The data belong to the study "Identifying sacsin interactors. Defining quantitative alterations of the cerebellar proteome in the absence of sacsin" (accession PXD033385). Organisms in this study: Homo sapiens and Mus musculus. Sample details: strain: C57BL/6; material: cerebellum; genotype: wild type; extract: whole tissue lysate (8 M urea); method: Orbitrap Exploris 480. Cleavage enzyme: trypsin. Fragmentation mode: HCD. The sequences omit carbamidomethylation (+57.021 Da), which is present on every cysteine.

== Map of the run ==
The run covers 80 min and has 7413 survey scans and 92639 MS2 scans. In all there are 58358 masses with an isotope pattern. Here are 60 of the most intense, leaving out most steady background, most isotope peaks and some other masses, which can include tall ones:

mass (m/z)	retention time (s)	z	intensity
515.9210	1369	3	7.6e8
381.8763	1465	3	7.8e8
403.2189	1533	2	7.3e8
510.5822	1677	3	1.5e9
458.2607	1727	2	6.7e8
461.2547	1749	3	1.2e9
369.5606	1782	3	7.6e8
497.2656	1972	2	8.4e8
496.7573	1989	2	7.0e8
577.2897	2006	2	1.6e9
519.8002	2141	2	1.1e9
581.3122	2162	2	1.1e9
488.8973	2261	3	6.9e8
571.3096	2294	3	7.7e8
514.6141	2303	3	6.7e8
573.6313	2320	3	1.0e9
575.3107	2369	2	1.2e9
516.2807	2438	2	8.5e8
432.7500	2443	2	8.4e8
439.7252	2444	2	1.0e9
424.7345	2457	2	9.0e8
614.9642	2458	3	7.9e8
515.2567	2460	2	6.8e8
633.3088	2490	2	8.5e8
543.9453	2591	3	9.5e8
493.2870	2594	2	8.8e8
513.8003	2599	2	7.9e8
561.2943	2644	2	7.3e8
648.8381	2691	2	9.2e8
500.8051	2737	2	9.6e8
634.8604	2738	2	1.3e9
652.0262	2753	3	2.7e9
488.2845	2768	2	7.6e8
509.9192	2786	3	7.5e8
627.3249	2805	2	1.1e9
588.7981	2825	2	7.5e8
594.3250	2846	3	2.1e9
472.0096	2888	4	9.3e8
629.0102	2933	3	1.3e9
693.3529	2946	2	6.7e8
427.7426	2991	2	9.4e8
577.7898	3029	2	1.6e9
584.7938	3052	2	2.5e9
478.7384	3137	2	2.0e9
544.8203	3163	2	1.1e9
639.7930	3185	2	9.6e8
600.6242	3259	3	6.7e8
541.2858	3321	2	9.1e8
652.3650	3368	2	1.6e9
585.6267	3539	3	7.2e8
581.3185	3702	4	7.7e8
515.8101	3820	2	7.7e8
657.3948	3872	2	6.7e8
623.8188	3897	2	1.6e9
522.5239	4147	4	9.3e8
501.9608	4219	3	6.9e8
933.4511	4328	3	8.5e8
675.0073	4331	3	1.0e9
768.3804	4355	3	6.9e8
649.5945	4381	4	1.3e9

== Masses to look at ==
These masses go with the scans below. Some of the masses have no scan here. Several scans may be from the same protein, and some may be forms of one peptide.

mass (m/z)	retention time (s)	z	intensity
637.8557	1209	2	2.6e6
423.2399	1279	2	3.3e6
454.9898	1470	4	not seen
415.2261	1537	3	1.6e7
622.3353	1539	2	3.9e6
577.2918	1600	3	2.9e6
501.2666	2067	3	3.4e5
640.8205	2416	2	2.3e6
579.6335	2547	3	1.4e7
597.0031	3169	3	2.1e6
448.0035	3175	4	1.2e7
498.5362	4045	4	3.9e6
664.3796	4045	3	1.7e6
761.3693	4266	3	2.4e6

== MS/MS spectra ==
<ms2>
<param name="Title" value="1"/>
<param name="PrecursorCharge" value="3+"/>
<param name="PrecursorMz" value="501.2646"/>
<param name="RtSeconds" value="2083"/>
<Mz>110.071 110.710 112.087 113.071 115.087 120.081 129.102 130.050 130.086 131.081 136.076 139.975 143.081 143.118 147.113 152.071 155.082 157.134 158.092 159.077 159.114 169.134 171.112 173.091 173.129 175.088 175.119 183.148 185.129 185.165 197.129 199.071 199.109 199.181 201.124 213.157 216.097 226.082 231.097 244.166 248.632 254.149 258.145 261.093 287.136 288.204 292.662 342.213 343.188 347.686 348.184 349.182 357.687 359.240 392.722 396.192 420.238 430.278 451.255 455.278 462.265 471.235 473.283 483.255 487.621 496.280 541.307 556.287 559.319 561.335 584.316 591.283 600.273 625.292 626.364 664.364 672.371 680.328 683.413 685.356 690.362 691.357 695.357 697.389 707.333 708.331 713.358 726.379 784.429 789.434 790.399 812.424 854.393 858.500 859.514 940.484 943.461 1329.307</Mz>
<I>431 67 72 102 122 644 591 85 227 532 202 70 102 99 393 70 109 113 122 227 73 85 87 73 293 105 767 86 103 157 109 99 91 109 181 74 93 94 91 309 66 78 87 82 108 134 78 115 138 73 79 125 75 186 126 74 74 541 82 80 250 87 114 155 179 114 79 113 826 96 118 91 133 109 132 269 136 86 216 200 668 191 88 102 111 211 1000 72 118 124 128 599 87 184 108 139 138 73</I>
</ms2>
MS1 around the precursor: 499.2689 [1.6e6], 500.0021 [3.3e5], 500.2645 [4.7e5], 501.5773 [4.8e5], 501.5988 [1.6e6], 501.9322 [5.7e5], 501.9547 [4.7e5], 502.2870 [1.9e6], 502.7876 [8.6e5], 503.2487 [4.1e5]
Interpreted peaks: 175.119 y1, 288.204 y2, 359.240 y3, 430.278 y4, 559.319 y5, 690.362 y6, 789.434 y7, 185.129 b2, 455.278 b4, 584.316 b5, 292.662 b5(2+), 713.358 b6, 812.424 b7, 943.461 b8, 158.092 y1-NH3, 342.213 y3-NH3, 541.307 y5-H2O, 695.357 b6-H2O, 157.134 a2, 784.429 a7, 471.235 ARNE internal, 112.087 imm(R-NH3)
Suggested sequence: LARNEEVMEAALR
P(correct): 0.99
From: Diacylglycerol kinase theta (Dgkq, Q6P5E8)

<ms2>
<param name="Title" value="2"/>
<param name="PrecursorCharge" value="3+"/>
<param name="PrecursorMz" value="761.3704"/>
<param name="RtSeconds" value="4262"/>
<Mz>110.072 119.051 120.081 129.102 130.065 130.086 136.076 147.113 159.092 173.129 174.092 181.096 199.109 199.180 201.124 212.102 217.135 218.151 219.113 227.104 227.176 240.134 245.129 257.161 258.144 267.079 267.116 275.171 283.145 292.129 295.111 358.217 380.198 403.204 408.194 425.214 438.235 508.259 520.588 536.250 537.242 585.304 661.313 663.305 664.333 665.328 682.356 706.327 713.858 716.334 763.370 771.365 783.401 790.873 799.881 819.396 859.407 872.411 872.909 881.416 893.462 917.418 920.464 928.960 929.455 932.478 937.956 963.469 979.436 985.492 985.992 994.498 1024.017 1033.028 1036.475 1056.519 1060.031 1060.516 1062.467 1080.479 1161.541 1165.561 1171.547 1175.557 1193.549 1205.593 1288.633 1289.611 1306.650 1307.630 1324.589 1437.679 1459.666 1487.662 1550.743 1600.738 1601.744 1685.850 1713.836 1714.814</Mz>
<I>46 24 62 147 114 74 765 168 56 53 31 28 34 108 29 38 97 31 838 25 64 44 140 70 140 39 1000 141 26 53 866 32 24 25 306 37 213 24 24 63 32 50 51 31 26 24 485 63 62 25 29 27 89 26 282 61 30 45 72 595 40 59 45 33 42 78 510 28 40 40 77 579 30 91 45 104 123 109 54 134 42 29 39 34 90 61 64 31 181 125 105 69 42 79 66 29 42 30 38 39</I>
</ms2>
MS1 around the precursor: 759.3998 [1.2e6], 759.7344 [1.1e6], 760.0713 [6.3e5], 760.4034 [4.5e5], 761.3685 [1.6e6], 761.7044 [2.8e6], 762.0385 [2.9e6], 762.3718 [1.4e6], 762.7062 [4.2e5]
Interpreted peaks: 147.113 y1, 275.171 y2, 438.235 y3, 585.304 y4, 682.356 y5, 783.401 y6, 1056.519 y8, 1171.547 y9, 713.858 y11(2+), 771.365 y12(2+), 799.881 y13(2+), 881.416 y14(2+), 937.956 y15(2+), 994.498 y16(2+), 295.111 b2, 408.194 b3, 1600.738 b13, 129.102 y1-H2O, 130.086 y1-NH3, 257.161 y2-H2O, 258.144 y2-NH3, 665.328 y5-NH3, 790.873 y13-H2O(2+), 872.411 y14-H2O(2+), 872.909 y14-NH3(2+), 928.960 y15-H2O(2+), 985.492 y16-H2O(2+), 985.992 y16-NH3(2+), 267.116 a2, 380.198 a3, 181.096 TP-H2O internal, 199.109 TP internal, 199.180 LL-CO internal, 217.135 ML-CO internal, 227.176 LL internal, 245.129 ML internal, 292.129 YQ internal, 358.217 MLL internal, 536.250 PFYQ internal, 120.081 imm(F), 136.076 imm(Y), 159.092 imm(W), 929.455 y15-H2O(2+) iso1, 1601.744 b13 iso1
Suggested sequence: YMLLYGDRVDSWTPFYQK
P(correct): 0.99
From: Contactin-associated protein 1 (Cntnap1, O54991)

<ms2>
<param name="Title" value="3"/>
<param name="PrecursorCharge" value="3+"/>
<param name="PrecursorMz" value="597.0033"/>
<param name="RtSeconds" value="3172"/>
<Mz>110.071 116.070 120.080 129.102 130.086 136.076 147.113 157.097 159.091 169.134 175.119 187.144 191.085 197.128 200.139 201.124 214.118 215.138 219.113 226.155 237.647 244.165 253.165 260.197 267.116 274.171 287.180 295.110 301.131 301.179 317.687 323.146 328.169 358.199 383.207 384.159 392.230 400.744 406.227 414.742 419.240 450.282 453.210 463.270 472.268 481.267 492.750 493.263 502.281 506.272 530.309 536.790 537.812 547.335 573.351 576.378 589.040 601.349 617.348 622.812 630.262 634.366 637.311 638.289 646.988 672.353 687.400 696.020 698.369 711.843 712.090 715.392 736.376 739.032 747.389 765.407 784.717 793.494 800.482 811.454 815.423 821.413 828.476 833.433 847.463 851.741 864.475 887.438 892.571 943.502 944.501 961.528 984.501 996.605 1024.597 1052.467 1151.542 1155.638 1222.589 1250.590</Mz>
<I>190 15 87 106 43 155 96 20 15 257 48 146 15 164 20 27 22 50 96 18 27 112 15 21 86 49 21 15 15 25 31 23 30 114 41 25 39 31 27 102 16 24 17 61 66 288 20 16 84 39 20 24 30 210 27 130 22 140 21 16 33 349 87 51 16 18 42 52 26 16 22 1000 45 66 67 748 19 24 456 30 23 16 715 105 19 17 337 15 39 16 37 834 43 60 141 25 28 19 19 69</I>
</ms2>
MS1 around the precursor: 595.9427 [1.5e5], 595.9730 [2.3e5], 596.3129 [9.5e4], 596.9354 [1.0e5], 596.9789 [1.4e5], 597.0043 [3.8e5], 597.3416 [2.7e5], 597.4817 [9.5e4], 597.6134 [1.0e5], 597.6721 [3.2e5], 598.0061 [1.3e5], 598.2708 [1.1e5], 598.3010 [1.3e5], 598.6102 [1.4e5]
Interpreted peaks: 147.113 y1, 450.282 y3, 547.335 y4, 274.171 y4(2+), 634.366 y5, 317.687 y5(2+), 765.407 y6, 383.207 y6(2+), 864.475 y7, 961.528 y8, 481.267 y8(2+), 537.812 y9(2+), 502.281 b4, 601.349 b5, 301.179 b5(2+), 715.392 b6, 358.199 b6(2+), 828.476 b7, 414.742 b7(2+), 463.270 b8(2+), 1024.597 b9, 1155.638 b10, 129.102 y1-H2O, 130.086 y1-NH3, 530.309 y4-NH3, 747.389 y6-H2O, 944.501 y8-NH3, 472.268 y8-H2O(2+), 253.165 b2-NH3, 698.369 b6-NH3, 811.454 b7-NH3, 406.227 b7-NH3(2+), 573.351 a5, 687.400 a6, 800.482 a7, 996.605 a9, 169.134 PV-CO internal, 197.128 PV internal, 214.118 VN internal, 328.169 PVM internal, 120.080 imm(F)
Suggested sequence: IRTMVNLPVMSPFRK
P(correct): 0.99
From: Inositol-trisphosphate 3-kinase A (Itpka, Q8R071)

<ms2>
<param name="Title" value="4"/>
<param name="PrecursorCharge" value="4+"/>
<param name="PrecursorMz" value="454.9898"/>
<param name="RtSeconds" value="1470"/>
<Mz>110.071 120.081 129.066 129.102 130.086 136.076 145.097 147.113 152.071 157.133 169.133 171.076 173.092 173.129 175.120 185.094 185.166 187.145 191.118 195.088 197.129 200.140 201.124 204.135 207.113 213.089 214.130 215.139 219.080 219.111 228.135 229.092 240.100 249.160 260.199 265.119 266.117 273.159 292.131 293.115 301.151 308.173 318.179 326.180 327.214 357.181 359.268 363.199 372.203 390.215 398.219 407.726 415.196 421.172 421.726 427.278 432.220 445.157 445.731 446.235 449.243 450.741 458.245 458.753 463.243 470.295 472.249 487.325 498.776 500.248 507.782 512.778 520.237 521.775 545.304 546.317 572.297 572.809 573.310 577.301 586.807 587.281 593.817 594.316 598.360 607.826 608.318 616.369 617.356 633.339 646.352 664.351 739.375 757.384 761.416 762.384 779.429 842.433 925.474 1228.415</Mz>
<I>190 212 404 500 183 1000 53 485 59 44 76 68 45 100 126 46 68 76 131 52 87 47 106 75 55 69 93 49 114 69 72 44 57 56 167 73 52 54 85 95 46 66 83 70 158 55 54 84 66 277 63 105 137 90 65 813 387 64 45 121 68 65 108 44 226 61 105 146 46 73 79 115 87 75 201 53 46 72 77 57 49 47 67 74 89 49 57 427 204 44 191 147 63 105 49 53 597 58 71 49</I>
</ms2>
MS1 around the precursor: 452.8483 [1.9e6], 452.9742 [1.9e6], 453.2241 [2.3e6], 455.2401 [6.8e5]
Interpreted peaks: 147.113 y1, 204.135 y2, 318.179 y3, 432.220 y4, 545.304 y5, 273.159 y5(2+), 646.352 y6, 842.433 b7, 421.726 b7(2+), 472.249 b8(2+), 521.775 b9(2+), 129.102 y1-H2O, 130.086 y1-NH3, 301.151 y3-NH3, 415.196 y4-NH3, 757.384 y7-H2O, 925.474 b8-H2O, 463.243 b8-H2O(2+), 512.778 b9-H2O(2+), 577.301 b10-H2O(2+), 450.741 precursor-NH3(4+)
Suggested sequence: ERKDEIATVETINNGK
P(correct): 0.99
From: 4-trimethylaminobutyraldehyde dehydrogenase (Aldh9a1, Q9JLJ2)

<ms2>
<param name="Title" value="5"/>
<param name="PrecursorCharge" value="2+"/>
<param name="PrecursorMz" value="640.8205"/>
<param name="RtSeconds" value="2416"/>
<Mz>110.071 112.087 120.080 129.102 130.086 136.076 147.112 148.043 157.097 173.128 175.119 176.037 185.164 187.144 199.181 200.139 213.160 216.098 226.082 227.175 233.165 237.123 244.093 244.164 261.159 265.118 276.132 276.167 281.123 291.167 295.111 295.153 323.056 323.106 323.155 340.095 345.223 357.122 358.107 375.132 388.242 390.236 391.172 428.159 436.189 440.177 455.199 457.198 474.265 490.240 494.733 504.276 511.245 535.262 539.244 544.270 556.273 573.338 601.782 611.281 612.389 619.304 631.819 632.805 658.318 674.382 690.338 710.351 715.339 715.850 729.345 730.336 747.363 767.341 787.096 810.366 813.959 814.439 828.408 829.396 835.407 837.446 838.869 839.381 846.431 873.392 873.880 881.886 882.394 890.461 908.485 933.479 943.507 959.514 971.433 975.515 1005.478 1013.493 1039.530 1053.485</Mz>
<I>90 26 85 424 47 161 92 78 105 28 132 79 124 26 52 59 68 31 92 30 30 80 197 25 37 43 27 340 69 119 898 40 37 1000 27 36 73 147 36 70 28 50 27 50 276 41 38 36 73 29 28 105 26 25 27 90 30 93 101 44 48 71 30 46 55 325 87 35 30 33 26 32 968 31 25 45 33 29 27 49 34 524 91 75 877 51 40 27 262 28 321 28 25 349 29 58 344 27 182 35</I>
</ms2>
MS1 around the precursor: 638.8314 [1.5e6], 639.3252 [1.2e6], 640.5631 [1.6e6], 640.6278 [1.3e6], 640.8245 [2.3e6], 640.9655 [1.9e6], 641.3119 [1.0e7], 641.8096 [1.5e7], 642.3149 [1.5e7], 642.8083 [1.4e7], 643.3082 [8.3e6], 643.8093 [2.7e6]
Interpreted peaks: 175.119 y1, 276.167 y2, 611.281 y5, 710.351 y6, 1013.493 y9, 890.461 b8, 1005.478 b9, 455.199 b4-NH3, 494.733 b9-NH3(2+), 631.819 precursor-H2O(2+), 112.087 imm(R-NH3), 120.080 imm(F), 136.076 imm(Y)
Suggested sequence: [Gln->pyro-Glu]-QRGFVVGYDTR
P(correct): 0.90
From: Glucose 1,6-bisphosphate synthase (Pgm2l1, Q8CAA7)

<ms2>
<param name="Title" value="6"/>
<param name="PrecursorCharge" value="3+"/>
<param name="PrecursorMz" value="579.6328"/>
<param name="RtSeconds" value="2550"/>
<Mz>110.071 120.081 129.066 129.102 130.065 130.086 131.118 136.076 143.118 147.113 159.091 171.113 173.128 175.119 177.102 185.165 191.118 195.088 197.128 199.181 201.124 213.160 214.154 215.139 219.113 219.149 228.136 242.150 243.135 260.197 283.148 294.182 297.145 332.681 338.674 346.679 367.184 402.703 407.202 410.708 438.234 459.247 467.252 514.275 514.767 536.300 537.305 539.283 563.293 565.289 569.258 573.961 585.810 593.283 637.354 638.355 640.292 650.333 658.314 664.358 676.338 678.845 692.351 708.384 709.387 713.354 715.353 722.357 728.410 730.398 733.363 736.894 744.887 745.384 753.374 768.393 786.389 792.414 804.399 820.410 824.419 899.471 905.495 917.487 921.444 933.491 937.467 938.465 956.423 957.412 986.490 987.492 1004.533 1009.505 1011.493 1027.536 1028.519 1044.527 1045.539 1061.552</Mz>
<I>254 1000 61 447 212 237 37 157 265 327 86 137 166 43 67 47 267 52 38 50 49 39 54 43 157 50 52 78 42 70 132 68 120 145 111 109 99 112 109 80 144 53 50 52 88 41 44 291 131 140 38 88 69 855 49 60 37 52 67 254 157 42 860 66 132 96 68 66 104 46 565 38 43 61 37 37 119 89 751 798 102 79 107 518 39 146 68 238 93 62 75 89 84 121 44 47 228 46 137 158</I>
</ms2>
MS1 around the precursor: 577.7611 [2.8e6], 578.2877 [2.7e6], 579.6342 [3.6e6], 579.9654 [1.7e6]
Interpreted peaks: 147.113 y1, 294.182 y2, 438.234 y4, 539.283 y5, 676.338 y6, 338.674 y6(2+), 733.363 y7, 367.184 y7(2+), 804.399 y8, 402.703 y8(2+), 917.487 y9, 459.247 y9(2+), 1045.539 y10, 407.202 b3, 593.283 b4, 297.145 b4(2+), 692.351 b5, 346.679 b5(2+), 820.410 b6, 410.708 b6(2+), 933.491 b7, 467.252 b7(2+), 1004.533 b8, 1061.552 b9, 650.333 b11(2+), 678.845 b12(2+), 722.357 b13(2+), 129.102 y1-H2O, 130.086 y1-NH3, 715.353 y7-H2O, 786.389 y8-H2O, 899.471 y9-H2O, 1027.536 y10-H2O, 1028.519 y10-NH3, 514.767 y10-NH3(2+), 1044.527 b9-NH3, 713.354 b13-H2O(2+), 565.289 a4, 664.358 a5, 792.414 a6, 905.495 a7, 573.961 precursor-NH3(3+), 129.066 AG internal, 195.088 GH internal, 214.154 QL-CO internal, 228.136 VQ internal, 242.150 QL internal, 110.071 imm(H), 120.081 imm(F), 136.076 imm(Y), 159.091 imm(W)
Suggested sequence: RYSWVQLAGHTGSFK
P(correct): 0.99
From: Inositol-trisphosphate 3-kinase A (Itpka, Q8R071)

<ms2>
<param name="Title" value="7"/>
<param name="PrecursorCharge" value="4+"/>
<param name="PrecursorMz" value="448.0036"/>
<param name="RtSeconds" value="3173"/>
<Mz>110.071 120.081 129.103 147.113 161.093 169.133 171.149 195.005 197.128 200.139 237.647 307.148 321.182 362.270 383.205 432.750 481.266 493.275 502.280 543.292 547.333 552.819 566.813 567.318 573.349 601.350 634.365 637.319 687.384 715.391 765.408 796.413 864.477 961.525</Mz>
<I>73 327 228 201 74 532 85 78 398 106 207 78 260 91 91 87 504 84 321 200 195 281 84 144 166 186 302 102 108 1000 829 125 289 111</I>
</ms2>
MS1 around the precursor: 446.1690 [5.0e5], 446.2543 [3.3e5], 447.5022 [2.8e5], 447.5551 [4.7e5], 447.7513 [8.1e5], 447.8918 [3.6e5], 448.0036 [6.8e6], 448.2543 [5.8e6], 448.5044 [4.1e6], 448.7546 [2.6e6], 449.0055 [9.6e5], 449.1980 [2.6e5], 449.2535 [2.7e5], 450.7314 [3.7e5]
Same neutral mass as scan 3, in a different charge state and at about the same time. The peaks in common include that scan's y1, y4, y5, y6, y6(2+), y7, y8 and y8(2+).
Interpreted peaks: 147.113 y1, 547.333 y4, 634.365 y5, 765.408 y6, 383.205 y6(2+), 864.477 y7, 961.525 y8, 481.266 y8(2+), 321.182 y8(3+), 502.280 b4, 601.350 b5, 715.391 b6, 129.103 y1-H2O, 573.349 a5, 169.133 PV-CO internal, 197.128 PV internal, 120.081 imm(F)
Suggested sequence: IRTMVNLPVMSPFRK
P(correct): 0.99
From: Inositol-trisphosphate 3-kinase A (Itpka, Q8R071)

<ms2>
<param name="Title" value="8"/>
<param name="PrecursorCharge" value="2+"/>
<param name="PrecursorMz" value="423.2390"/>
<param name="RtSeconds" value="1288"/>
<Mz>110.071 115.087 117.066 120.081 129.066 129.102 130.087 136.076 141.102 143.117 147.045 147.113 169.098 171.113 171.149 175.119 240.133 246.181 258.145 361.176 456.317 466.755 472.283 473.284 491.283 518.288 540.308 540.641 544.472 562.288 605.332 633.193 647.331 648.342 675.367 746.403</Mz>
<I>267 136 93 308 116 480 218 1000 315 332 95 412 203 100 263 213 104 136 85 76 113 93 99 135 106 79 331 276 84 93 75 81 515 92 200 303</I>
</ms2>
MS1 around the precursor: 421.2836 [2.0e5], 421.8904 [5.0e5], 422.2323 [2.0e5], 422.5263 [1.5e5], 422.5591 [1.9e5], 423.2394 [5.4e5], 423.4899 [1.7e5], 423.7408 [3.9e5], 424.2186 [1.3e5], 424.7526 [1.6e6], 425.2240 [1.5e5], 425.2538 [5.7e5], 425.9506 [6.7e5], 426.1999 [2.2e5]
Interpreted peaks: 147.113 y1, 246.181 y2, 491.283 y5, 675.367 y7, 746.403 y8, 171.113 b2, 258.145 b3, 129.102 y1-H2O, 130.087 y1-NH3, 240.133 b3-H2O, 143.117 a2
Suggested sequence: VASPTSGVK
P(correct): 0.99
From: Insulin receptor substrate 2 (IRS2, Q9Y4H2, Homo sapiens)

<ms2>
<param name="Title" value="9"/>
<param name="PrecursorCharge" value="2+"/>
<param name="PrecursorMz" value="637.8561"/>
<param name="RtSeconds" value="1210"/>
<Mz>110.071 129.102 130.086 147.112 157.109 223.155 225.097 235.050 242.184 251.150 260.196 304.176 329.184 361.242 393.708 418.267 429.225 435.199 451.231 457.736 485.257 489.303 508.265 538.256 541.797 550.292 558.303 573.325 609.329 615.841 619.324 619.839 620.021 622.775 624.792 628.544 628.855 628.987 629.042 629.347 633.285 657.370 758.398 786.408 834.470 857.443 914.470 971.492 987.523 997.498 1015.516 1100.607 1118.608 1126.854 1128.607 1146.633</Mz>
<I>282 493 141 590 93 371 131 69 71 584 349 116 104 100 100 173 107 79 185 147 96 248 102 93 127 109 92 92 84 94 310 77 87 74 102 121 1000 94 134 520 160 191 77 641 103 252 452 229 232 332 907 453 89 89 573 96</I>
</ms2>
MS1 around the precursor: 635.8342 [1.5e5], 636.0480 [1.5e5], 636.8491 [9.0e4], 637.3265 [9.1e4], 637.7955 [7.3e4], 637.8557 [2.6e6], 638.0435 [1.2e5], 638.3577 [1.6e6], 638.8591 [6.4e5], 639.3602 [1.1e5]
Interpreted peaks: 147.112 y1, 260.196 y2, 361.242 y3, 418.267 y4, 489.303 y5, 1118.608 y11, 558.303 b5, 657.370 b6, 329.184 b6(2+), 786.408 b7, 393.708 b7(2+), 857.443 b8, 429.225 b8(2+), 914.470 b9, 457.736 b9(2+), 1015.516 b10, 508.265 b10(2+), 1128.607 b11, 129.102 y1-H2O, 130.086 y1-NH3, 242.184 y2-H2O, 1100.607 y11-H2O, 997.498 b10-H2O, 987.523 a10, 628.855 precursor-H2O(2+), 629.347 precursor-NH3(2+)
Suggested sequence: RSQSVVEAGTLK
P(correct): 0.99
From: Clavesin-1 (Clvs1, Q9D4C9)

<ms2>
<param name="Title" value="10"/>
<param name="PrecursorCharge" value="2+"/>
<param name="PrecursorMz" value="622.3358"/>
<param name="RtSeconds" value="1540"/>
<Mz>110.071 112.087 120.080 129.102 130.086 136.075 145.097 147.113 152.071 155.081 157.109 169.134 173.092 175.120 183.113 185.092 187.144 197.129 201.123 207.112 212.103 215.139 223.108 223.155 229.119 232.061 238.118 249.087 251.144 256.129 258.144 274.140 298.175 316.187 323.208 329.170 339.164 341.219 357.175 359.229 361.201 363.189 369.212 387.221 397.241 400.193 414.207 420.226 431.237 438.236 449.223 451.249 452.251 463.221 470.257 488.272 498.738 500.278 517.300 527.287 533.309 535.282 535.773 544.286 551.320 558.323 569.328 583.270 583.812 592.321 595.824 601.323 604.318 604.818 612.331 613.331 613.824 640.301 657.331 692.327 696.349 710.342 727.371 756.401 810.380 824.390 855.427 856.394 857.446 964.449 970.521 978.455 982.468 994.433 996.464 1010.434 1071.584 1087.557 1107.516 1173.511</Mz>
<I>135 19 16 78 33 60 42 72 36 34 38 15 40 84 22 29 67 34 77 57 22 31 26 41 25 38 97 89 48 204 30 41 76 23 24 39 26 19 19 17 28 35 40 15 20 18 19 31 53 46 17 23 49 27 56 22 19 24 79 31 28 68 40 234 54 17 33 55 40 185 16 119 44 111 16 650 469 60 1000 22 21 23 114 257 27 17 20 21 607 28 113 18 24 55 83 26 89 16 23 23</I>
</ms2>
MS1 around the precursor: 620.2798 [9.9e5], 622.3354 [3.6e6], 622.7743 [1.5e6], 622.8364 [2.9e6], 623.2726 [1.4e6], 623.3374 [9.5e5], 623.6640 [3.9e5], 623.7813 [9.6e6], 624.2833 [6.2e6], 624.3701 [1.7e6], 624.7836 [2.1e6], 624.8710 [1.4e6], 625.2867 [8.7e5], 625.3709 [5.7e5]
Interpreted peaks: 175.120 y1, 431.237 y3, 657.331 y5, 329.170 y5(2+), 756.401 y6, 857.446 y7, 1071.584 y9, 173.092 b2, 274.140 b3, 387.221 b4, 488.272 b5, 157.109 y1-H2O, 414.207 y3-NH3, 640.301 y5-NH3, 420.226 y7-H2O(2+), 527.287 y9-H2O(2+), 155.081 b2-H2O, 256.129 b3-H2O, 369.212 b4-H2O, 470.257 b5-H2O, 569.328 b6-H2O, 145.097 a2, 359.229 a4, 613.331 precursor-H2O(2+), 613.824 precursor-NH3(2+), 169.134 VP-CO internal, 183.113 TV-H2O internal, 187.144 TL-CO internal, 197.129 VP internal, 201.123 TV internal, 215.139 TL internal, 298.175 TVP internal, 316.187 TTL internal, 112.087 imm(R-NH3)
Suggested sequence: ATTLTVPEQQR
P(correct): 0.99
From: Regulating synaptic membrane exocytosis protein 1 (Rims1, Q99NE5)

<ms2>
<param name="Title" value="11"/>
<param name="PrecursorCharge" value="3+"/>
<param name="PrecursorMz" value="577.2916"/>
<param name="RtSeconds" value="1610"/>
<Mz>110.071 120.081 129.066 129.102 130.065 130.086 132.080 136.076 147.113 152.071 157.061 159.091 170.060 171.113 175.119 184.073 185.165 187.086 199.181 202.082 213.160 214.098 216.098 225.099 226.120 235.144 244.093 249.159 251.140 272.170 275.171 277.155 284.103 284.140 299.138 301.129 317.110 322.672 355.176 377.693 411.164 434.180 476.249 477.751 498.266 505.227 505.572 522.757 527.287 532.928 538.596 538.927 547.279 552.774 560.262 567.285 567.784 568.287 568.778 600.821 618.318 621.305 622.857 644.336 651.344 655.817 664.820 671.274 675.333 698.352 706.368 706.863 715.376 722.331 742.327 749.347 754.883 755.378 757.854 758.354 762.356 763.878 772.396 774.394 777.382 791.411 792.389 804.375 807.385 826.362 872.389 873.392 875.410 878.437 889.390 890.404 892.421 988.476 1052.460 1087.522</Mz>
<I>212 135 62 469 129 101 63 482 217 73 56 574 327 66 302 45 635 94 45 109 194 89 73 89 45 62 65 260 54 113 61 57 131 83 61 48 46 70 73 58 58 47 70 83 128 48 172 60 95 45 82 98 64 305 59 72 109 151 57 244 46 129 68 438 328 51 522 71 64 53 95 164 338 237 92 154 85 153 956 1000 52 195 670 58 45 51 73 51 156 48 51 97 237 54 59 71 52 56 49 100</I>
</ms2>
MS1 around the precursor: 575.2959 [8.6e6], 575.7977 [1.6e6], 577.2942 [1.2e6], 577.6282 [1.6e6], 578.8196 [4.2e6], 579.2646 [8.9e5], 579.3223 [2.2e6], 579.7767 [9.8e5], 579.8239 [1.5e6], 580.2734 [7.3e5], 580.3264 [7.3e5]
Interpreted peaks: 175.119 y1, 477.751 y7(2+), 527.287 y8(2+), 600.821 y9(2+), 651.344 y10(2+), 715.376 y11(2+), 772.396 y12(2+), 301.129 b2, 706.368 y11-H2O(2+), 706.863 y11-NH3(2+), 763.878 y12-NH3(2+), 284.103 b2-NH3, 758.354 b6-H2O, 476.249 QTFV internal, 110.071 imm(H), 120.081 imm(F), 136.076 imm(Y), 159.091 imm(W)
Suggested sequence: WNQTFVYSHVHRR
P(correct): 0.99
From: Regulating synaptic membrane exocytosis protein 1 (Rims1, Q99NE5)
Probably mixed in: YLAEVAAGDDK/2 at m/z 576.28, with 147.113 y1, 277.155 b2, 505.227 y5, 675.333 y7, 804.375 y8, 875.410 y9

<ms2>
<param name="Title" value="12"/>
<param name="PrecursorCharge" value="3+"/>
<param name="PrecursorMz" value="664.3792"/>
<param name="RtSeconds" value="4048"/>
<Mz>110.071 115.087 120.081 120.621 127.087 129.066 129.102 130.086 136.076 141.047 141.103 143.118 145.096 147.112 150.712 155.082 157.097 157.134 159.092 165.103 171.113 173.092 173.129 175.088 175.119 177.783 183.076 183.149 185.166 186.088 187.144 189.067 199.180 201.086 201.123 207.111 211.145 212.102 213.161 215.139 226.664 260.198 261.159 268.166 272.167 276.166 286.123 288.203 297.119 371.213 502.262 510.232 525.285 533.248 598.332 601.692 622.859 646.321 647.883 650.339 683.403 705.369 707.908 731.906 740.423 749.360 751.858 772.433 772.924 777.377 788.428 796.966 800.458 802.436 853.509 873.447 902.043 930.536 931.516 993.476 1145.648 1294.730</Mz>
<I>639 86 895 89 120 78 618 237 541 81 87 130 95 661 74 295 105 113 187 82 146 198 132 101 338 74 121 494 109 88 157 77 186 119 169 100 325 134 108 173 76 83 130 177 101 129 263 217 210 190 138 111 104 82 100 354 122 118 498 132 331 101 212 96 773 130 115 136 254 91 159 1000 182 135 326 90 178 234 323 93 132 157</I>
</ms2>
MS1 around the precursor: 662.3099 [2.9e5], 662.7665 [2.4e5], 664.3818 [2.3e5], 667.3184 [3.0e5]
Interpreted peaks: 147.112 y1, 647.883 y11(2+), 683.403 y12(2+), 740.423 y13(2+), 796.966 y14(2+), 853.509 y15(2+), 902.043 y16(2+), 601.692 y16(3+), 930.536 y17(2+), 189.067 b2, 286.123 b3, 129.102 y1-H2O, 130.086 y1-NH3, 731.906 y13-NH3(2+), 268.166 GPL internal, 110.071 imm(H), 120.081 imm(F)
Suggested sequence: MGPLINAPHLERVLGFVK
P(correct): 0.90
From: 4-trimethylaminobutyraldehyde dehydrogenase (Aldh9a1, Q9JLJ2)

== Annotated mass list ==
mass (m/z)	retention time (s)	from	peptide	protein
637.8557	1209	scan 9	RSQSVVEAGTLK	Clvs1
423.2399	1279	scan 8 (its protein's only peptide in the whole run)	VASPTSGVK	IRS2 (rests on one peptide)
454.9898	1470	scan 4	ERKDEIATVETINNGK	Aldh9a1
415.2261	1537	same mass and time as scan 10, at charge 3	ATTLTVPEQQR	Rims1
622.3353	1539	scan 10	ATTLTVPEQQR	Rims1
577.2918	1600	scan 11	WNQTFVYSHVHRR	Rims1
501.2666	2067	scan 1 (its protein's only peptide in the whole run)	LARNEEVMEAALR	Dgkq (rests on one peptide)
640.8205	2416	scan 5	[Gln->pyro-Glu]-QRGFVVGYDTR	Pgm2l1
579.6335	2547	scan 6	RYSWVQLAGHTGSFK	Itpka
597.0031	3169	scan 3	IRTMVNLPVMSPFRK	Itpka
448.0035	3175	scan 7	IRTMVNLPVMSPFRK	Itpka
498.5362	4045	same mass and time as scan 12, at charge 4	MGPLINAPHLERVLGFVK	Aldh9a1
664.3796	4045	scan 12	MGPLINAPHLERVLGFVK	Aldh9a1
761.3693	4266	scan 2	YMLLYGDRVDSWTPFYQK	Cntnap1

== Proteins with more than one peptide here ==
- Scans 3, 6 and 7: 2 peptides of Inositol-trisphosphate 3-kinase A (Itpka, Q8R071). These scans cover residues 168-197 of its 459 residues.
- Scans 4 and 12: 2 peptides of 4-trimethylaminobutyraldehyde dehydrogenase (Aldh9a1, Q9JLJ2). These scans cover residues 86-101 and 327-344 of its 494 residues.
- Scans 10 and 11: 2 peptides of Regulating synaptic membrane exocytosis protein 1 (Rims1, Q99NE5). These scans cover residues 644-656 and 770-780 of its 1463 residues.